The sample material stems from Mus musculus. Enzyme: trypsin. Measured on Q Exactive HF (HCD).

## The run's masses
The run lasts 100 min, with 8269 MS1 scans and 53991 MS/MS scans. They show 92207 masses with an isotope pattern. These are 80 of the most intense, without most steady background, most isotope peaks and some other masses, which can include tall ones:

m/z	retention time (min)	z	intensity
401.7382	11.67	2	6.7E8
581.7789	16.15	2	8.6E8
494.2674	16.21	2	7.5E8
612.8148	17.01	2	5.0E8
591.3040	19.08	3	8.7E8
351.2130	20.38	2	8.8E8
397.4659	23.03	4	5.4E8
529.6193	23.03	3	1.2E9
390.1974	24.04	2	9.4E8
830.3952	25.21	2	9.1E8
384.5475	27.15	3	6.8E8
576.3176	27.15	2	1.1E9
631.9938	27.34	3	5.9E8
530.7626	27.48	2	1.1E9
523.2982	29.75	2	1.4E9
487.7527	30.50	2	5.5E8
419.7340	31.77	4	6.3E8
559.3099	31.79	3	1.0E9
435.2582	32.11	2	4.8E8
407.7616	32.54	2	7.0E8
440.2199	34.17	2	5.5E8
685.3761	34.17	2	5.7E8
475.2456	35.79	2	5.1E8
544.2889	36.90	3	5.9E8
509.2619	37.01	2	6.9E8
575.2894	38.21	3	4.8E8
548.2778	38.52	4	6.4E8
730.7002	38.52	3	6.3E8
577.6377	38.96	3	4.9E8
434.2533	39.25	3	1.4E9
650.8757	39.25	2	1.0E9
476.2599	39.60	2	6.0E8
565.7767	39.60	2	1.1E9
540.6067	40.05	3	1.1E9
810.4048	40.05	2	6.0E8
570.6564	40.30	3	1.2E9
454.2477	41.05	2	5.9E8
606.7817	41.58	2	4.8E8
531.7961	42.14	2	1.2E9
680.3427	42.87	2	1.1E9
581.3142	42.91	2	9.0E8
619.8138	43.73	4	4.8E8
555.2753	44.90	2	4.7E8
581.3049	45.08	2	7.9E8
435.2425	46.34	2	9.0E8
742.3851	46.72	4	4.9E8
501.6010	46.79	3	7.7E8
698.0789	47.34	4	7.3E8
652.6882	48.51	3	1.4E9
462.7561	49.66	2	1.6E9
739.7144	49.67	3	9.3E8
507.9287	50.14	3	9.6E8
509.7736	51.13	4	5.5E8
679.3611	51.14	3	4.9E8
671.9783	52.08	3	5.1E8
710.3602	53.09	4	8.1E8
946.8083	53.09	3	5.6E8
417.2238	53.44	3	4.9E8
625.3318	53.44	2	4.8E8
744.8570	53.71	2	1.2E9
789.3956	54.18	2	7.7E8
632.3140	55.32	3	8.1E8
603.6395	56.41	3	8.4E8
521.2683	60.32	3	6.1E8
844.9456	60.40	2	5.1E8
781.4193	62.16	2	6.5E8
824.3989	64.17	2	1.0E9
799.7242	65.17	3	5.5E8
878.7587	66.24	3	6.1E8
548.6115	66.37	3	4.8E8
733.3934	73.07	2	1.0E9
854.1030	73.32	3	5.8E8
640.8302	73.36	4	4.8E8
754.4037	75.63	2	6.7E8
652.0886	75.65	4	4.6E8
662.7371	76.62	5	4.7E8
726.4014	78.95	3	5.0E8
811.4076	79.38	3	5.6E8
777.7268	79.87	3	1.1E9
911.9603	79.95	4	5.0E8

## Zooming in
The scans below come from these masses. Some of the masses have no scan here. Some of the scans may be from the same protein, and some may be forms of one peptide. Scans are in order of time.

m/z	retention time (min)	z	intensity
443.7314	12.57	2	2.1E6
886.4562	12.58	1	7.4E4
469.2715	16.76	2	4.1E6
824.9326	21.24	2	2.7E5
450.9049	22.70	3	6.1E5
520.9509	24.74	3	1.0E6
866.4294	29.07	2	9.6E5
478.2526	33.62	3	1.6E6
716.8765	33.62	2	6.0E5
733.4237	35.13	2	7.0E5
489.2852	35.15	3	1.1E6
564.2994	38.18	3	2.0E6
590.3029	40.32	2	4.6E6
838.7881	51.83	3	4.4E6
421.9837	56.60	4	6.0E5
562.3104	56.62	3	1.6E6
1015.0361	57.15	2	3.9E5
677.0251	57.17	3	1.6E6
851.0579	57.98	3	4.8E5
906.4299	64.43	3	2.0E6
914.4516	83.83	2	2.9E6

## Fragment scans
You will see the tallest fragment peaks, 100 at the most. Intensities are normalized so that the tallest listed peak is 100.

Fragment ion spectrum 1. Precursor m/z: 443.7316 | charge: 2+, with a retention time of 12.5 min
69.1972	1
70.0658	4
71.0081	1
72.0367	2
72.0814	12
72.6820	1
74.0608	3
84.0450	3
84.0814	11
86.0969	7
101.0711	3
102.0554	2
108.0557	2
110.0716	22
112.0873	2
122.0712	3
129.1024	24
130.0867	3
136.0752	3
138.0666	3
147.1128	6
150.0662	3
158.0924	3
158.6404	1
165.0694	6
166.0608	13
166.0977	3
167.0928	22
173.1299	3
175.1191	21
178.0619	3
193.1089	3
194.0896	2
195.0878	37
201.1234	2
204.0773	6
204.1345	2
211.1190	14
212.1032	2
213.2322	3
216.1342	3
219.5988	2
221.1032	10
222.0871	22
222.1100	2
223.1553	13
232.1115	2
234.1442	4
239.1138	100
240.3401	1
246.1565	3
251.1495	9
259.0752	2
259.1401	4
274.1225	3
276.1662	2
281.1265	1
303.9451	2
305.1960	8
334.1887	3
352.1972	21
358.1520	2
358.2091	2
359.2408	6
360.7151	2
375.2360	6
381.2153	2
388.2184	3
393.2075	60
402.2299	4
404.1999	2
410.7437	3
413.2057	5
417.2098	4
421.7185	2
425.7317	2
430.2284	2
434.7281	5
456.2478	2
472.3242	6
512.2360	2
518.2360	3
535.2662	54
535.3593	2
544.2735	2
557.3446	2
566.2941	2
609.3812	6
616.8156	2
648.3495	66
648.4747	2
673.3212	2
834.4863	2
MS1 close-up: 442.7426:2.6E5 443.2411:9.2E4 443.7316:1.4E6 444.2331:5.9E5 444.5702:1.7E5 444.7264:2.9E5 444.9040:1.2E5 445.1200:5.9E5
Candidate peptides:
- THIC(cam)VTR (99%)
Assignments: Imm-V (72.0814), a1 (74.0608), Imm-L/I (86.0969), Imm-H (110.0716), Imm-R-NH3 (112.0873), y1-NH3 (158.0924), VT-CO internal (173.1299), y1 (175.1191), VT internal (201.1234), a2 (211.1190), b2-H2O (221.1032), HI-CO internal (223.1553), b2 (239.1138), HI internal (251.1495), y2-NH3 (259.1401), IC(cam) internal (274.1225), y2 (276.1662), b3-H2O (334.1887), b3 (352.1972), y3-NH3 (358.2091), y3 (375.2360), y6^2+ (393.2075), prec-H2O^2+ (434.7281), y4-NH3 (518.2360), y4 (535.2662), y5 (648.3495)

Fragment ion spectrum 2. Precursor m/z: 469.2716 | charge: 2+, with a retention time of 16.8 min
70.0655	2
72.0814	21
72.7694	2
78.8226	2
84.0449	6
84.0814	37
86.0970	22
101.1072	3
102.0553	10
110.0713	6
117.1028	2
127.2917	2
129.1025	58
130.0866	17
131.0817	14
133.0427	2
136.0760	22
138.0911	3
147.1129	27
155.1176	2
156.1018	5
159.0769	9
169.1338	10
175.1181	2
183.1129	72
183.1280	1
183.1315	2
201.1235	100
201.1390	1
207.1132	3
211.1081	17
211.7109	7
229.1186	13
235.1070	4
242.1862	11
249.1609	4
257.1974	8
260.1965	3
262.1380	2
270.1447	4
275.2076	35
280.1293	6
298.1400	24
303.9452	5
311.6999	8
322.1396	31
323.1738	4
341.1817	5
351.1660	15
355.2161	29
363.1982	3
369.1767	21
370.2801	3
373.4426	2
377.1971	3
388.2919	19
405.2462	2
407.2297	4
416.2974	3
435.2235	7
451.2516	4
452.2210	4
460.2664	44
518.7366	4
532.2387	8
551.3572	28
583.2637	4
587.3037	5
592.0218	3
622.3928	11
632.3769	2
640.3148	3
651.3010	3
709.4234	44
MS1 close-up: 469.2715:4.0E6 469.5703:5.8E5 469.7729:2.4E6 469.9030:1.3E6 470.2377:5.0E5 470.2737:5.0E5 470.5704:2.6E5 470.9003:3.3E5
Candidate peptides:
- EVSAYIKK (99%)
Assignments: Imm-V (72.0814), Imm-E-H2O (84.0449), Imm-K-NH3 (84.0814), Imm-L/I (86.0970), Imm-K (101.1072), a1 (102.0553), y1-H2O (129.1025), y1-NH3 (130.0866), SA-CO internal (131.0817), Imm-Y (136.0760), y1 (147.1129), SA internal (159.0769), a2 (201.1235), AY-CO internal (207.1132), b2-H2O (211.1081), b2 (229.1186), AY internal (235.1070), IK internal (242.1862), y2-H2O (257.1974), y2 (275.2076), b3-H2O (298.1400), y5^2+ (311.6999), SAY internal (322.1396), y6^2+ (355.2161), b4-H2O (369.1767), y3-H2O (370.2801), y3 (388.2919), SAYI internal (435.2235), prec-H2O^2+ (460.2664), b5-H2O (532.2387), y4 (551.3572), y5 (622.3928), y6 (709.4234)

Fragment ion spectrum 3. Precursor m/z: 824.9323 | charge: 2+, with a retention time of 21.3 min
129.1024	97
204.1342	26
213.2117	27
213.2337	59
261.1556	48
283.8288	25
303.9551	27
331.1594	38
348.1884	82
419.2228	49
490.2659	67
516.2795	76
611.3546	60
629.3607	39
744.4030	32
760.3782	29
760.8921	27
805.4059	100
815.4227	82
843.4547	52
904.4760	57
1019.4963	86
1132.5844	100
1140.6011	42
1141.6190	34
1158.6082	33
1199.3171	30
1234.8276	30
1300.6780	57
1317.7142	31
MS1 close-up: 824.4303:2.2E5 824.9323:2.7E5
Candidate peptides:
- KSDGKIDVSVEAASGGK as its M+1 isotope (90%)
Assignments: y1-H2O (129.1024), y2 (204.1342), y3 (261.1556), b3 (331.1594), y4 (348.1884), y5 (419.2228), y6 (490.2659), b5 (516.2795), b6-H2O (611.3546), b6 (629.3607), b7 (744.4030), y16^2+ (760.3782), y9 (805.4059), prec-H2O^2+ (815.4227), b8 (843.4547), y10 (904.4760), y11 (1019.4963), y12 (1132.5844), b11-H2O (1140.6011), b11 (1158.6082), b13 (1300.6780), y14 (1317.7142)

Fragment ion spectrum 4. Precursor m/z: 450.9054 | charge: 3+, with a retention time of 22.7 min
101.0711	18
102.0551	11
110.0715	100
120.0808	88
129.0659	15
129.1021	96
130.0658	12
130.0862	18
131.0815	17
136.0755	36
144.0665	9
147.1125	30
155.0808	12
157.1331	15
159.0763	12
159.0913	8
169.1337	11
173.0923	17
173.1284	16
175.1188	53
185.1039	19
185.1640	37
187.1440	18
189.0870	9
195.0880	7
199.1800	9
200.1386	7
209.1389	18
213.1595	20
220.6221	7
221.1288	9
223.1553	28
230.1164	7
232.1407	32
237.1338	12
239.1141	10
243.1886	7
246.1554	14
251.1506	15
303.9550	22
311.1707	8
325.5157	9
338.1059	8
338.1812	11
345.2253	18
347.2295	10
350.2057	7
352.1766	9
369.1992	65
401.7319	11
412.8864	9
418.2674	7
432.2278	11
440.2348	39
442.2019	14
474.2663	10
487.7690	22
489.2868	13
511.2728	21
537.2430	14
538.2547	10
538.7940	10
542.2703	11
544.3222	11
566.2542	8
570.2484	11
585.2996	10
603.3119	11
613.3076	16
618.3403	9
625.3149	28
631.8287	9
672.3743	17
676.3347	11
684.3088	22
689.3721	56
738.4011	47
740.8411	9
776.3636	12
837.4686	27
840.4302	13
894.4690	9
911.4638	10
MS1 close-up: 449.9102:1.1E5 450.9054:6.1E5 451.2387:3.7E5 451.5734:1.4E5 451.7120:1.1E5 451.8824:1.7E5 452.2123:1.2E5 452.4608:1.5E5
Candidate peptides:
- AGFTHVLNAAHGR (99%)
Assignments: a2 (101.0711), Imm-H (110.0715), Imm-F (120.0808), b2 (129.0659), y1 (175.1188), y3^2+ (185.1039), VL-CO internal (185.1640), HG internal (195.0880), HV-CO internal (209.1389), VL internal (213.1595), y4^2+ (220.6221), y2 (232.1407), HV internal (237.1338), TH internal (239.1141), THV internal (338.1812), y3-NH3 (352.1766), y3 (369.1992), y4 (440.2348), y9^2+ (487.7690), y5 (511.2728), y11-NH3^2+ (603.3119), b6 (613.3076), y6 (625.3149), y12-NH3^2+ (631.8287), y7 (738.4011), y8 (837.4686), b8 (840.4302), b9 (911.4638)

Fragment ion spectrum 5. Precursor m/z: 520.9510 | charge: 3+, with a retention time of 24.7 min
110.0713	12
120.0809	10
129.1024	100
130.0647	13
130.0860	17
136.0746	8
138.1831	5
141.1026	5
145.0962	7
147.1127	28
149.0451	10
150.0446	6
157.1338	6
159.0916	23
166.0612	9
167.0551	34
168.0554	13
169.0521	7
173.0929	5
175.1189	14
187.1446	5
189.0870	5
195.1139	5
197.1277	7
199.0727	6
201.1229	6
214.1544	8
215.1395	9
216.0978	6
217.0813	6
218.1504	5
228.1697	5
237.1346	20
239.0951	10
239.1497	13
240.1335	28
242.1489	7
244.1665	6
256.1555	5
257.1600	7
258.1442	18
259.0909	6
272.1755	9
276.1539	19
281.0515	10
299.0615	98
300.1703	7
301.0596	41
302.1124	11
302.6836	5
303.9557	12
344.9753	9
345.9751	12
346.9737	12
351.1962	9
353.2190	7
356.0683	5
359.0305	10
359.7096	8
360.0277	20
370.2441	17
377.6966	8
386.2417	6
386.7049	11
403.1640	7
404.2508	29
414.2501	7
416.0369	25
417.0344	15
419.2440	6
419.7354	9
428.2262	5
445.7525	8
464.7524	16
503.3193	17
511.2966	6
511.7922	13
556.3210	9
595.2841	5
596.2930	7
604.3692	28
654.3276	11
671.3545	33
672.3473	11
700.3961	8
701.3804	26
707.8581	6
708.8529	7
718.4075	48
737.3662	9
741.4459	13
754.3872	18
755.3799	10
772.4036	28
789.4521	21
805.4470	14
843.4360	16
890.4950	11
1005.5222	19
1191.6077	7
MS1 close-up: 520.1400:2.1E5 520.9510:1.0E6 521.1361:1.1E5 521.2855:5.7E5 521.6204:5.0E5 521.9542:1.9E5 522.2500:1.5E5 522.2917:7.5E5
Candidate peptides:
- KQLWDTANTVKEK (99%)
Assignments: b2-H2O^2+ (120.0809), y1-H2O (129.1024), y1-NH3 (130.0860), TA-CO internal (145.0962), y1 (147.1127), Imm-W (159.0916), TA internal (173.0929), DT-CO internal (189.0870), DT-H2O internal (199.0727), TV internal (201.1229), QL-CO internal (214.1544), NT internal (216.0978), DT internal (217.0813), VK internal (228.1697), b2-H2O (239.1497), b2-NH3 (240.1335), QL internal (242.1489), b2 (257.1600), y2-H2O (258.1442), LW-CO internal (272.1755), y2 (276.1539), LW internal (300.1703), WD internal (302.1124), y5^2+ (302.6836), y6-NH3^2+ (351.1962), b3-NH3 (353.2190), y6^2+ (359.7096), b3 (370.2441), b6-H2O^2+ (377.6966), y3-H2O (386.2417), b6^2+ (386.7049), WDT internal (403.1640), y3 (404.2508), QLW internal (428.2262), y8^2+ (445.7525), y4 (503.3193), b4 (556.3210), y10^2+ (596.2930), y5 (604.3692), b5-NH3 (654.3276), b5 (671.3545), y6-H2O (700.3961), y6-NH3 (701.3804), b12^2+ (707.8581), y6 (718.4075), b6-H2O (754.3872), b6-NH3 (755.3799), b6 (772.4036), y7 (789.4521), b7 (843.4360), y8 (890.4950), y9 (1005.5222), y10 (1191.6077)

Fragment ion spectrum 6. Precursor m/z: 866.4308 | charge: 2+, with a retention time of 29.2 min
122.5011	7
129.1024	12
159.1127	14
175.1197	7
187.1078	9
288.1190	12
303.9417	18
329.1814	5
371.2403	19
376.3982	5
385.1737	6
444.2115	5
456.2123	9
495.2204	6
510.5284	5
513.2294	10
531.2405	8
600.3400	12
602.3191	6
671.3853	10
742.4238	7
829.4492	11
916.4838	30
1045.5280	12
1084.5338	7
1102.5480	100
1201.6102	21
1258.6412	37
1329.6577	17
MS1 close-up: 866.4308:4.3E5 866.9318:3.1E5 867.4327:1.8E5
Candidate peptides:
- SVSEAGVGESSAATQPVR (99%)
Assignments: a2 (159.1127), y1 (175.1197), b2 (187.1078), SEA internal (288.1190), y3 (371.2403), b4-H2O (385.1737), b5-H2O (456.2123), b6-H2O (513.2294), b6 (531.2405), y5 (600.3400), y6 (671.3853), y7 (742.4238), y8 (829.4492), y9 (916.4838), y10 (1045.5280), y11-H2O (1084.5338), y11 (1102.5480), y12 (1201.6102), y13 (1258.6412), y14 (1329.6577)

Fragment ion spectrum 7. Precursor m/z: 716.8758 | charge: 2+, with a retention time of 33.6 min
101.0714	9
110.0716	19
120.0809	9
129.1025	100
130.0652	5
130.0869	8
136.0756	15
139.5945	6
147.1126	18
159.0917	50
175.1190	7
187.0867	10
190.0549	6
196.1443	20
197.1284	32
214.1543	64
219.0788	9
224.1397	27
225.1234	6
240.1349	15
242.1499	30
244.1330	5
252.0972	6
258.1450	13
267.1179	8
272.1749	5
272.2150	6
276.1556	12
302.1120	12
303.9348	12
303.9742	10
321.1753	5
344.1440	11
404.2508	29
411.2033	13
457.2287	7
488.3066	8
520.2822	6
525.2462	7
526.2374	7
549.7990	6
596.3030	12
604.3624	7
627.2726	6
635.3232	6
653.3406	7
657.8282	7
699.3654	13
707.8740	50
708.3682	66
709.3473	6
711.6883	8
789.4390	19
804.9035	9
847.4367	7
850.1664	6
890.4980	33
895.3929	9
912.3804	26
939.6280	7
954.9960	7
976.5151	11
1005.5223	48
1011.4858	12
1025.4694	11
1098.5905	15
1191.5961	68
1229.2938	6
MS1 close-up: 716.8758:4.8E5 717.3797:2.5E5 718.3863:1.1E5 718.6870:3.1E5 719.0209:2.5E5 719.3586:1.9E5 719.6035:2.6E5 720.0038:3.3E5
Against scan 5, the neutral mass is about 128.09 Da lighter. Shared peaks include that scan's y2, y3, y5, y7, y8, y9, y10 and y10^2+. Moved by the same mass: that scan's b3 to 242.1499 (b2 here).
Candidate peptides:
- QLWDTANTVKEK (99%)
Assignments: a1 (101.0714), y1-H2O (129.1025), y1-NH3 (130.0869), y1 (147.1126), Imm-W (159.0917), a2 (214.1543), b2-H2O (224.1397), b2-NH3 (225.1234), b2 (242.1499), y2-H2O (258.1450), y2 (276.1556), WD internal (302.1120), y3 (404.2508), b3-NH3 (411.2033), b4-H2O (525.2462), y10^2+ (596.3030), y5 (604.3624), b5-NH3 (627.2726), prec-H2O^2+ (707.8740), prec-NH3^2+ (708.3682), y7 (789.4390), y8 (890.4980), y9 (1005.5223), b9-H2O (1011.4858), y10 (1191.5961)

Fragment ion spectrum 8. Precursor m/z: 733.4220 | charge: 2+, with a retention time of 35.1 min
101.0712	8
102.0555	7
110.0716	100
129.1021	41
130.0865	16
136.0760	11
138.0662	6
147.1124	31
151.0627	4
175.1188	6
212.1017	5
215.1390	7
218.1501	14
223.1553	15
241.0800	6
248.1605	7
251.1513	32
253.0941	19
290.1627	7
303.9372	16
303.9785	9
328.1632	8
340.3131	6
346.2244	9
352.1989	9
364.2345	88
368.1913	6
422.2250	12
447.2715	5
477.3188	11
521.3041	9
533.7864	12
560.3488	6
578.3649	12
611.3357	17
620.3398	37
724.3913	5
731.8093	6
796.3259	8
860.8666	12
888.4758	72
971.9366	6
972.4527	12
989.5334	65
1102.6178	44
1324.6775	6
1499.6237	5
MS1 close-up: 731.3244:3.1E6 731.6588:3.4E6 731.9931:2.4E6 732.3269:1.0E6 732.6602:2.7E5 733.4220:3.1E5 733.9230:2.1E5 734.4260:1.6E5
Candidate peptides:
- ILHLTPAQAVSSTK (99%)
Assignments: Imm-Q (101.0712), Imm-H (110.0716), y1-H2O (129.1021), y1-NH3 (130.0865), y1 (147.1124), LT internal (215.1390), LH-CO internal (223.1553), y2 (248.1605), LH internal (251.1513), b3-H2O (346.2244), HLT internal (352.1989), b3 (364.2345), PAQA internal (368.1913), y4 (422.2250), b4 (477.3188), b5-H2O (560.3488), b5 (578.3649), y12-H2O^2+ (611.3357), y12^2+ (620.3398), y9 (888.4758), y10 (989.5334), y11 (1102.6178)

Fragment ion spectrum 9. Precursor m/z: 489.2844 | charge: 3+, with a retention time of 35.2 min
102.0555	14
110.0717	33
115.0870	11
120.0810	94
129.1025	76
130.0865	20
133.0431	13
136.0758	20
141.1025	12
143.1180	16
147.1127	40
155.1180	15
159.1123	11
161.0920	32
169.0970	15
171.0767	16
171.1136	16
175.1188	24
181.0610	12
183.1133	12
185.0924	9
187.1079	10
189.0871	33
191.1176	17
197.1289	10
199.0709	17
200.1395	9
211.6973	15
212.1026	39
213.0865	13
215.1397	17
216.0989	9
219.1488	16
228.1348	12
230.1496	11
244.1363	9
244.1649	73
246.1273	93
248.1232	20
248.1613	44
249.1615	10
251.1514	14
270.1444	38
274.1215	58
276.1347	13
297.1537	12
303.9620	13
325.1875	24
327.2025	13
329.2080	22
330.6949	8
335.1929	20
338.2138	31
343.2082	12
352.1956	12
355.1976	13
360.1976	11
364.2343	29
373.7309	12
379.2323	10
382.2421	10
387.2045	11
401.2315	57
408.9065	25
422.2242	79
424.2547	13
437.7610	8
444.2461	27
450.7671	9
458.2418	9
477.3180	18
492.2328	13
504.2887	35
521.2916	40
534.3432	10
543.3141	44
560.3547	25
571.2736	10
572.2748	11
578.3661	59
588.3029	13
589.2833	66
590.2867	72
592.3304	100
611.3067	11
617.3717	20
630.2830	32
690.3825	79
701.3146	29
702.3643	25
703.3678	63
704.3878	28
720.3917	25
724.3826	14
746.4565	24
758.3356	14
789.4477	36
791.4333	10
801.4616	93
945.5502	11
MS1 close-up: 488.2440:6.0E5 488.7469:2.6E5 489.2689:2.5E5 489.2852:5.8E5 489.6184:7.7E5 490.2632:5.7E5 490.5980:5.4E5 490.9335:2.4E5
The same neutral mass as scan 8, at another charge and at about the same time. Shared peaks include that scan's b3, b4, b5, y1, y2 and y4.
Candidate peptides:
- ILHLTPAQAVSSTK (99%)
Assignments: Imm-H (110.0717), y1-H2O (129.1025), y1-NH3 (130.0865), y1 (147.1127), y2-H2O (230.1496), y2 (248.1613), TPA internal (270.1444), PAQ internal (297.1537), b6-H2O^2+ (329.2080), y3 (335.1929), b6^2+ (338.2138), HLT internal (352.1956), b3 (364.2343), b7^2+ (373.7309), y4 (422.2242), b8^2+ (437.7610), b4 (477.3180), y5 (521.2916), b5-H2O (560.3547), b5 (578.3661), y6 (592.3304), y7-NH3 (703.3678), y7 (720.3917), b7 (746.4565), y8 (791.4333), b9 (945.5502)
Probably mixed in: TSVFVAEPK, charge 2, m/z 489.27; its peaks: b2 (189.0871), y2 (244.1649), y4 (444.2461), y5 (543.3141), y6 (690.3825), y7 (789.4477)

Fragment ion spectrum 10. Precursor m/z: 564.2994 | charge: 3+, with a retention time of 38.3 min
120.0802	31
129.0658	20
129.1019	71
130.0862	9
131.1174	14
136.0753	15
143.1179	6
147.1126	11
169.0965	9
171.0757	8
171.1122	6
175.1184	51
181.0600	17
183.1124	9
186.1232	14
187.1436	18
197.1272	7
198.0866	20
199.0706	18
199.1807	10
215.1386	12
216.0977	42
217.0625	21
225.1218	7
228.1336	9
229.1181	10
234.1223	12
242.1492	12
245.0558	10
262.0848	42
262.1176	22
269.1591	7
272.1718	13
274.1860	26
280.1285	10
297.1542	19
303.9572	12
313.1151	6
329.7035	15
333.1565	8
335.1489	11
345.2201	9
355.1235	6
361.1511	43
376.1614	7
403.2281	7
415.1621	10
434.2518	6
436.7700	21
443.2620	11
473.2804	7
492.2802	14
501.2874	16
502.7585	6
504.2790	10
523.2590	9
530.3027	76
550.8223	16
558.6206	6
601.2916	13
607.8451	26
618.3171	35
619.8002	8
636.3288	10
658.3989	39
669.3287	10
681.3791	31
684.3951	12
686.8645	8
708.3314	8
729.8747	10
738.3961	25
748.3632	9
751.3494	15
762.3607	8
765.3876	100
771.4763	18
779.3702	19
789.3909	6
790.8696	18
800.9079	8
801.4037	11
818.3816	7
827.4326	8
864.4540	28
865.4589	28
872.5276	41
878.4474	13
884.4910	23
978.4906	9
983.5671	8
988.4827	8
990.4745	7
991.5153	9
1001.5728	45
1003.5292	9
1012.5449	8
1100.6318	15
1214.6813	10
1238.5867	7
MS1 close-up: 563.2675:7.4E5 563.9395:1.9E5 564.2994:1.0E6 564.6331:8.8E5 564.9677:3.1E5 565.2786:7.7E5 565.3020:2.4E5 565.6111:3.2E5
Candidate peptides:
- TNNFNVETLKGQAVR (99%)
Assignments: Imm-F (120.0802), y1 (175.1184), b2-H2O (198.0866), b2-NH3 (199.0706), b2 (216.0977), y2 (274.1860), b3-NH3 (313.1151), y6^2+ (329.7035), y3 (345.2201), NNF internal (376.1614), y8^2+ (436.7700), y4 (473.2804), y9-H2O^2+ (492.2802), y9^2+ (501.2874), y5 (530.3027), y10^2+ (550.8223), prec-NH3^3+ (558.6206), b11-NH3^2+ (601.2916), y11^2+ (607.8451), y6 (658.3989), y12^2+ (681.3791), y13-NH3^2+ (729.8747), y13^2+ (738.3961), y7 (771.4763), y8 (872.5276), y9-H2O (983.5671), y9 (1001.5728), y10 (1100.6318), y11 (1214.6813)
Probably mixed in: M(ox)NVFNTEVR, charge 2, m/z 563.27; its peaks: b2 (262.0848), b3 (361.1511), y3 (403.2281), y4 (504.2790), y5 (618.3171), y6 (765.3876), y7 (864.4540), y8 (978.4906)

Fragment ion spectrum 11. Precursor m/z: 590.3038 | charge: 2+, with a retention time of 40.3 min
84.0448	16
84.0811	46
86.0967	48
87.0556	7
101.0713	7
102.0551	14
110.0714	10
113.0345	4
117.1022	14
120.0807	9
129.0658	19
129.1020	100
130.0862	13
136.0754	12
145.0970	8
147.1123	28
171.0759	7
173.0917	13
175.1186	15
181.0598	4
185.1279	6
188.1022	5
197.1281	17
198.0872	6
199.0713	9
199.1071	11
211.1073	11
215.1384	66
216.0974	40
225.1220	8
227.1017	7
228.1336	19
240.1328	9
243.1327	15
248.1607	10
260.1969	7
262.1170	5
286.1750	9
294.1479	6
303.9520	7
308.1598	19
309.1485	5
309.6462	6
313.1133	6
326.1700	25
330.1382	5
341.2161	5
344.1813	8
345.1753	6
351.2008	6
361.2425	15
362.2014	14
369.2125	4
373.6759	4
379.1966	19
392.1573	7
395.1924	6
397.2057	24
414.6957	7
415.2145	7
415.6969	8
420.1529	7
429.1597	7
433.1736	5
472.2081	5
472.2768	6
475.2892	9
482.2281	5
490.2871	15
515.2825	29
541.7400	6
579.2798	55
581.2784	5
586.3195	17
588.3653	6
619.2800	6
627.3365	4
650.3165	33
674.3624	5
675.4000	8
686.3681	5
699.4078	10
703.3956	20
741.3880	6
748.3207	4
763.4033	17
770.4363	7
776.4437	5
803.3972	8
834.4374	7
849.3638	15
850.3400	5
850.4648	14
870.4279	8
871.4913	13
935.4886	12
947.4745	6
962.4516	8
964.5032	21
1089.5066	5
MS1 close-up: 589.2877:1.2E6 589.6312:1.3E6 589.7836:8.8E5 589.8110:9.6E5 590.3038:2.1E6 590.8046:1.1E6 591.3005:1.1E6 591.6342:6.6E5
Relative to scan 10, this peptide measures about 511.28 Da lighter. Shared peaks include that scan's b2. Moved by the same mass: that scan's y6 to 147.1123 (y1 here), y7 to 260.1969 (y2 here), y8 to 361.2425 (y3 here), y9 to 490.2871 (y4 here), y11 to 703.3956 (y6 here).
Candidate peptides:
- TNNFNVETLK (99%)
Assignments: Imm-E-H2O (84.0448), Imm-K-NH3 (84.0811), Imm-L/I (86.0967), Imm-N (87.0556), Imm-E (102.0551), Imm-F (120.0807), y1-H2O (129.1020), y1-NH3 (130.0862), y1 (147.1123), a2 (188.1022), b2-H2O (198.0872), b2-NH3 (199.0713), b2 (216.0974), y2 (260.1969), y5-H2O^2+ (286.1750), b3-NH3 (313.1133), b3 (330.1382), y3 (361.2425), y4-H2O (472.2768), y4 (490.2871), y6-NH3 (686.3681), y6 (703.3956), y7 (850.4648), y8-NH3 (947.4745), y8 (964.5032)
Probably mixed in: EITALAPSTM(ox)K, charge 2, m/z 589.31; its peaks: b2 (243.1327), y2 (294.1479), b3 (344.1813), y3 (395.1924), b4 (415.2145), y4 (482.2281), y5 (579.2798), y6 (650.3165), y7 (763.4033), y8 (834.4374), y9 (935.4886)

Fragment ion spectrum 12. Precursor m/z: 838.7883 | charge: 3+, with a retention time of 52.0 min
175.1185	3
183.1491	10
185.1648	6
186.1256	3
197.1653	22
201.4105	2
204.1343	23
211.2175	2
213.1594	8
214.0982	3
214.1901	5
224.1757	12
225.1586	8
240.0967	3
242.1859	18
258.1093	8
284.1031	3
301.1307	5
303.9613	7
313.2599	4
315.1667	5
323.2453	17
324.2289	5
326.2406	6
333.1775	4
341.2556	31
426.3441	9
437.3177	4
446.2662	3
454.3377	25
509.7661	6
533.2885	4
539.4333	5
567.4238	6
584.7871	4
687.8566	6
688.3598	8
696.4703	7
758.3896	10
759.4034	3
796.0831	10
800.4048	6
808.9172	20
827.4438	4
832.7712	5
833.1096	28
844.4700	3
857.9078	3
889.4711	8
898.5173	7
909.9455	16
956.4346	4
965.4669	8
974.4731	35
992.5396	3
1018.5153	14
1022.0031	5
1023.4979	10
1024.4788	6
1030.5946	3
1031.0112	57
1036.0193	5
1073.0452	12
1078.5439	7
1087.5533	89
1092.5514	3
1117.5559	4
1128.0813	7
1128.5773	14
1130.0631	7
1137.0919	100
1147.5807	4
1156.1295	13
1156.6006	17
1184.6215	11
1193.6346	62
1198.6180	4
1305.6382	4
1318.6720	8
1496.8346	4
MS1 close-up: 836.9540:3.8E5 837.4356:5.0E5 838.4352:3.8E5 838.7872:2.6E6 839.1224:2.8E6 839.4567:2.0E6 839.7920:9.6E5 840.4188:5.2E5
Candidate peptides:
- LKSLEAEILQLQ(deam)EELASSERAR (25%)
- LKSLEAEILQ(deam)LQEELASSERAR (20%)
Assignments (best match): y1 (175.1185), a2 (214.1901), b2-H2O (224.1757), b2-NH3 (225.1586), b2 (242.1859), y9^2+ (509.7661), y7-H2O (758.3896), prec-H2O^3+ (832.7712), prec-NH3^3+ (833.1096), y8 (889.4711), b18^2+ (992.5396), y9 (1018.5153), y20-H2O^2+ (1128.0813), y20-NH3^2+ (1128.5773), y20^2+ (1137.0919), y10 (1147.5807), b13 (1496.8346)

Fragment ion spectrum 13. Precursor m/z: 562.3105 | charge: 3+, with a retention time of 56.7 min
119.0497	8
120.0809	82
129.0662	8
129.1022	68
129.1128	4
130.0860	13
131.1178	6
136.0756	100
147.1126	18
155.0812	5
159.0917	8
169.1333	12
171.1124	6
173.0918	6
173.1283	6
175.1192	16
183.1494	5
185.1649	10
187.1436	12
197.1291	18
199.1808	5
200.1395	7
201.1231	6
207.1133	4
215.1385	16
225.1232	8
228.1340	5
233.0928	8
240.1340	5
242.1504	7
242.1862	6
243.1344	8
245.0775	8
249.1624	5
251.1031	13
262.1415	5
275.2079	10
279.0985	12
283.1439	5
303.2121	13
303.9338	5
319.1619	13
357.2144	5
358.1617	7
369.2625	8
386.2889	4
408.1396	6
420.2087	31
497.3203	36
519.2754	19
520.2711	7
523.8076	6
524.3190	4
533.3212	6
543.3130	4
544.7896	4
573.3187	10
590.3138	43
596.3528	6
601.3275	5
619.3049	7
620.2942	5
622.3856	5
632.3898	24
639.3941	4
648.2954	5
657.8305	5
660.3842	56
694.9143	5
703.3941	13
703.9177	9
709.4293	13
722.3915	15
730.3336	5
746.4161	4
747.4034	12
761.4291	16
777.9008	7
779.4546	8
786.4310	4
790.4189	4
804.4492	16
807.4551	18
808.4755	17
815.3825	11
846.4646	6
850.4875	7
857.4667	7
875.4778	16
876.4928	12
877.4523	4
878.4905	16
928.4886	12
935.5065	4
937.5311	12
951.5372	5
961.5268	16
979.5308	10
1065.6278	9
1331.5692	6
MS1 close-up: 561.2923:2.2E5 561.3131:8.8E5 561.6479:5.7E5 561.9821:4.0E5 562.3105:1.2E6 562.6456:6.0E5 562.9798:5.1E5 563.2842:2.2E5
Relative to scan 2, this peptide measures about 747.38 Da heavier. Recurring here: that scan's y1, y2, y5 and y6.
Candidate peptides:
- YDEIVKEVSAYIKK (99%)
Assignments: y1-H2O (129.1022), y1-NH3 (130.0860), Imm-Y (136.0756), y1 (147.1126), a2 (251.1031), y2 (275.2079), b2 (279.0985), VKE internal (357.2144), DEI internal (358.1617), b3 (408.1396), y9-H2O^2+ (524.3190), y9^2+ (533.3212), b5 (620.2942), y5 (622.3856), y11^2+ (639.3941), y12-H2O^2+ (694.9143), y12^2+ (703.9177), y6 (709.4293), y13^2+ (761.4291), y8 (937.5311), y9 (1065.6278)

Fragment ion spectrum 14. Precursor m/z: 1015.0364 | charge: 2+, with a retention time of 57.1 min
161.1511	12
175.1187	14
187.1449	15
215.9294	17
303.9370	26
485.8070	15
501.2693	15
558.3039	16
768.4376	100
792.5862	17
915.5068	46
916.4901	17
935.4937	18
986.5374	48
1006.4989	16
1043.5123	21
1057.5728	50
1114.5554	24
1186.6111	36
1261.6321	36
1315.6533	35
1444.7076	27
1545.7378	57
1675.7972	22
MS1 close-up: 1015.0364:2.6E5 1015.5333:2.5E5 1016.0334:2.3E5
Candidate peptides:
- KLLETEEEAAFPLGGATPR (99%)
Assignments: y1 (175.1187), y5 (501.2693), y6 (558.3039), y8 (768.4376), y9 (915.5068), y10 (986.5374), prec-NH3^2+ (1006.4989), b9 (1043.5123), y11 (1057.5728), b10 (1114.5554), y12 (1186.6111), b11 (1261.6321), y13 (1315.6533), y14 (1444.7076), y15 (1545.7378)

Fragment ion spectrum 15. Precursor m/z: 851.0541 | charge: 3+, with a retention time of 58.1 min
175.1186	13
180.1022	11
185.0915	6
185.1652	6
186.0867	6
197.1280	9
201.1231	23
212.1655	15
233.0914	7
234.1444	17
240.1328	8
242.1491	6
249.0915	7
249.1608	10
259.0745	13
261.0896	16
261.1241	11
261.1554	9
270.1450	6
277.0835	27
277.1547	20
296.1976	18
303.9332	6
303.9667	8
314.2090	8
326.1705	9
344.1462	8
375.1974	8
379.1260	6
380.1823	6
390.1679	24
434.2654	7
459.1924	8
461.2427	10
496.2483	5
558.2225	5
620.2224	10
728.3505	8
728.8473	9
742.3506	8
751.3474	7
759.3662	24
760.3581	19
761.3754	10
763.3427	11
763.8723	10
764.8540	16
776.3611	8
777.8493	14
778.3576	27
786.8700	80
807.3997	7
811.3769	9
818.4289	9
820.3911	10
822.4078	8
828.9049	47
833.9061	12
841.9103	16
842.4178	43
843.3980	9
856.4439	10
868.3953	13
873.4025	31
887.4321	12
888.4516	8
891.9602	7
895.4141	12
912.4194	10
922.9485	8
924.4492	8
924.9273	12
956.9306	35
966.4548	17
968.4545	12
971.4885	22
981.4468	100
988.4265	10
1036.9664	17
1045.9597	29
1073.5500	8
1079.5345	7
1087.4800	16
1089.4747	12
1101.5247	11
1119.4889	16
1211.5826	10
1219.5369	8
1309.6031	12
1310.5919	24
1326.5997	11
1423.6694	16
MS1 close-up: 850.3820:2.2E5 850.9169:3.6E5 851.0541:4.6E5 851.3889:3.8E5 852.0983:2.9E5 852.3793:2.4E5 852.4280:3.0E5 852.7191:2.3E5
Candidate peptides:
- LSLM(ox)EPESEFRDIDNPSAEAER (90%)
Assignments: y1 (175.1186), b2 (201.1231), b3-H2O (296.1976), b3 (314.2090), DID internal (344.1462), y3 (375.1974), y7^2+ (380.1823), LM(ox)E internal (390.1679), b4 (461.2427), y13-H2O^2+ (751.3474), y7 (759.3662), y13^2+ (760.3581), y15^2+ (868.3953), y8 (873.4025), b9-CH4SO (968.4545), y17^2+ (981.4468), y9 (988.4265), y18-H2O^2+ (1036.9664), y18^2+ (1045.9597), y19-CH4SO^2+ (1087.4800), y10 (1101.5247), y19^2+ (1119.4889), y21^2+ (1219.5369)

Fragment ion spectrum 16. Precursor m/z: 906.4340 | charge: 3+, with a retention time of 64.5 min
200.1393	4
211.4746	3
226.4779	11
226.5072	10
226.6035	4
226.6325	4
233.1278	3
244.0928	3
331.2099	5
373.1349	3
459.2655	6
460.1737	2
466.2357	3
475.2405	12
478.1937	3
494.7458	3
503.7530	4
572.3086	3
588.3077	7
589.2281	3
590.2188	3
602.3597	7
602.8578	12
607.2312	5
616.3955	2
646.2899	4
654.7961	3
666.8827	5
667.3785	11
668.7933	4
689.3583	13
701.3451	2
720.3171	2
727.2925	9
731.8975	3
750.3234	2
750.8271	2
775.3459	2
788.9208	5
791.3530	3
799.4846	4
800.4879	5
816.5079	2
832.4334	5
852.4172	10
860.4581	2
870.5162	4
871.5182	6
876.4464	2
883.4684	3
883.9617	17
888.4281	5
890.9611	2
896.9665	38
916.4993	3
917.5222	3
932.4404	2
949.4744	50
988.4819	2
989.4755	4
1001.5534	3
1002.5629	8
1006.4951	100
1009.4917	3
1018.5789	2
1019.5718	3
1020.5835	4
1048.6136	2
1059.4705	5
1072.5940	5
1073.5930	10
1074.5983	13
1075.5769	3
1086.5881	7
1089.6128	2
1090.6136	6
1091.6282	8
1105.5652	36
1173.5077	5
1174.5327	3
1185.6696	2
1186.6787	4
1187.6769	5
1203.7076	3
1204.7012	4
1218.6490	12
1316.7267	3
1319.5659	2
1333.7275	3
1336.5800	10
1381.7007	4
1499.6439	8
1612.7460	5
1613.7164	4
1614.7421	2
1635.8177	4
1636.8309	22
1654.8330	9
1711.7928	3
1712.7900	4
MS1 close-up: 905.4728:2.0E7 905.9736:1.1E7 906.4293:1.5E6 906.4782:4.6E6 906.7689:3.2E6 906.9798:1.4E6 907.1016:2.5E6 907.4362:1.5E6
Candidate peptides:
- AKVTGDEWGDNYYLVGPYTEQGVR (99%)
Assignments: b2 (200.1393), y3 (331.2099), y4 (459.2655), y8-H2O^2+ (466.2357), y8^2+ (475.2405), y9-H2O^2+ (494.7458), y9^2+ (503.7530), b6 (572.3086), y5 (588.3077), b12^2+ (668.7933), y6 (689.3583), b7 (701.3451), b13^2+ (750.3234), b13^2+ M+1 (750.8271), y7 (852.4172), y8-NH3 (932.4404), y8 (949.4744), y9-H2O (988.4819), y9-NH3 (989.4755), y9 (1006.4951), b10 (1059.4705), y10 (1105.5652), b11 (1173.5077), y11 (1218.6490), b12-NH3 (1319.5659), b12 (1336.5800), y12 (1381.7007), b13 (1499.6439), b14 (1612.7460), b15 (1711.7928), b15 M+1 (1712.7900)
Probably mixed in: FSNEEIAMATVTALRR, charge 2, m/z 904.97; its peaks: b4 (478.1937), b5 (607.2312), b6 (720.3171), b7 (791.3530), y7 (816.5079), y9 (1018.5789), y10 (1089.6128)

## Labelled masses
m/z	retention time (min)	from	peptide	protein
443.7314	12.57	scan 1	THIC(cam)VTR	Acadl
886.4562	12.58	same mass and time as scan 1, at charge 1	THIC(cam)VTR	Acadl
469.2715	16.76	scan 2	EVSAYIKK	Eef1a2
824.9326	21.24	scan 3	KSDGKIDVSVEAASGGK as its M+1 isotope	Dld
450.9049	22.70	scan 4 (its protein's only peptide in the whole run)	AGFTHVLNAAHGR	Dusp29 (rests on one peptide)
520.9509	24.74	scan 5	KQLWDTANTVKEK	Gys1
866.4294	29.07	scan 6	SVSEAGVGESSAATQPVR	Myom3
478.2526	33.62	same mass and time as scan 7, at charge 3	QLWDTANTVKEK	Gys1
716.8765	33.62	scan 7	QLWDTANTVKEK	Gys1
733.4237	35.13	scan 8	ILHLTPAQAVSSTK	Plin1
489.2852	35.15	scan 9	ILHLTPAQAVSSTK	Plin1
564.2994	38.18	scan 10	TNNFNVETLKGQAVR	Gys1 (or a close relative)
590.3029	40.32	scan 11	TNNFNVETLK	Gys1 (or a close relative)
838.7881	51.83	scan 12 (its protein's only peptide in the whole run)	LKSLEAEILQLQ(deam)EELASSERAR (only a guess)	Myh10, if the peptide is right (rests on one peptide)
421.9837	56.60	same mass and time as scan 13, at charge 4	YDEIVKEVSAYIKK	Eef1a2
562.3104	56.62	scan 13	YDEIVKEVSAYIKK	Eef1a2
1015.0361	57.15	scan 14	KLLETEEEAAFPLGGATPR	Aoc3
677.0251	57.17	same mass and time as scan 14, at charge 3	KLLETEEEAAFPLGGATPR	Aoc3
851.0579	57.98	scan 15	LSLM(ox)EPESEFRDIDNPSAEAER	Plin1
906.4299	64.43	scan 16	AKVTGDEWGDNYYLVGPYTEQGVR	Gys1
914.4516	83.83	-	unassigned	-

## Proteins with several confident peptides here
- Scans 2 and 13: 2 peptides of Elongation factor 1-alpha 2 (Eef1a2, P62631). These scans cover residues 167-180 of its 463 residues.
- Scans 5, 7, 10, 11 and 16: 5 peptides of Glycogen [starch] synthase, muscle (Gys1, Q9Z1E4). These scans cover residues 51-74 and 372-399 of its 738 residues. 2 of the peptides could also come from a close relative.
- Scans 8, 9 and 15: 2 peptides of Perilipin-1 (Plin1, Q8CGN5). These scans cover residues 366-379 and 409-430 of its 517 residues.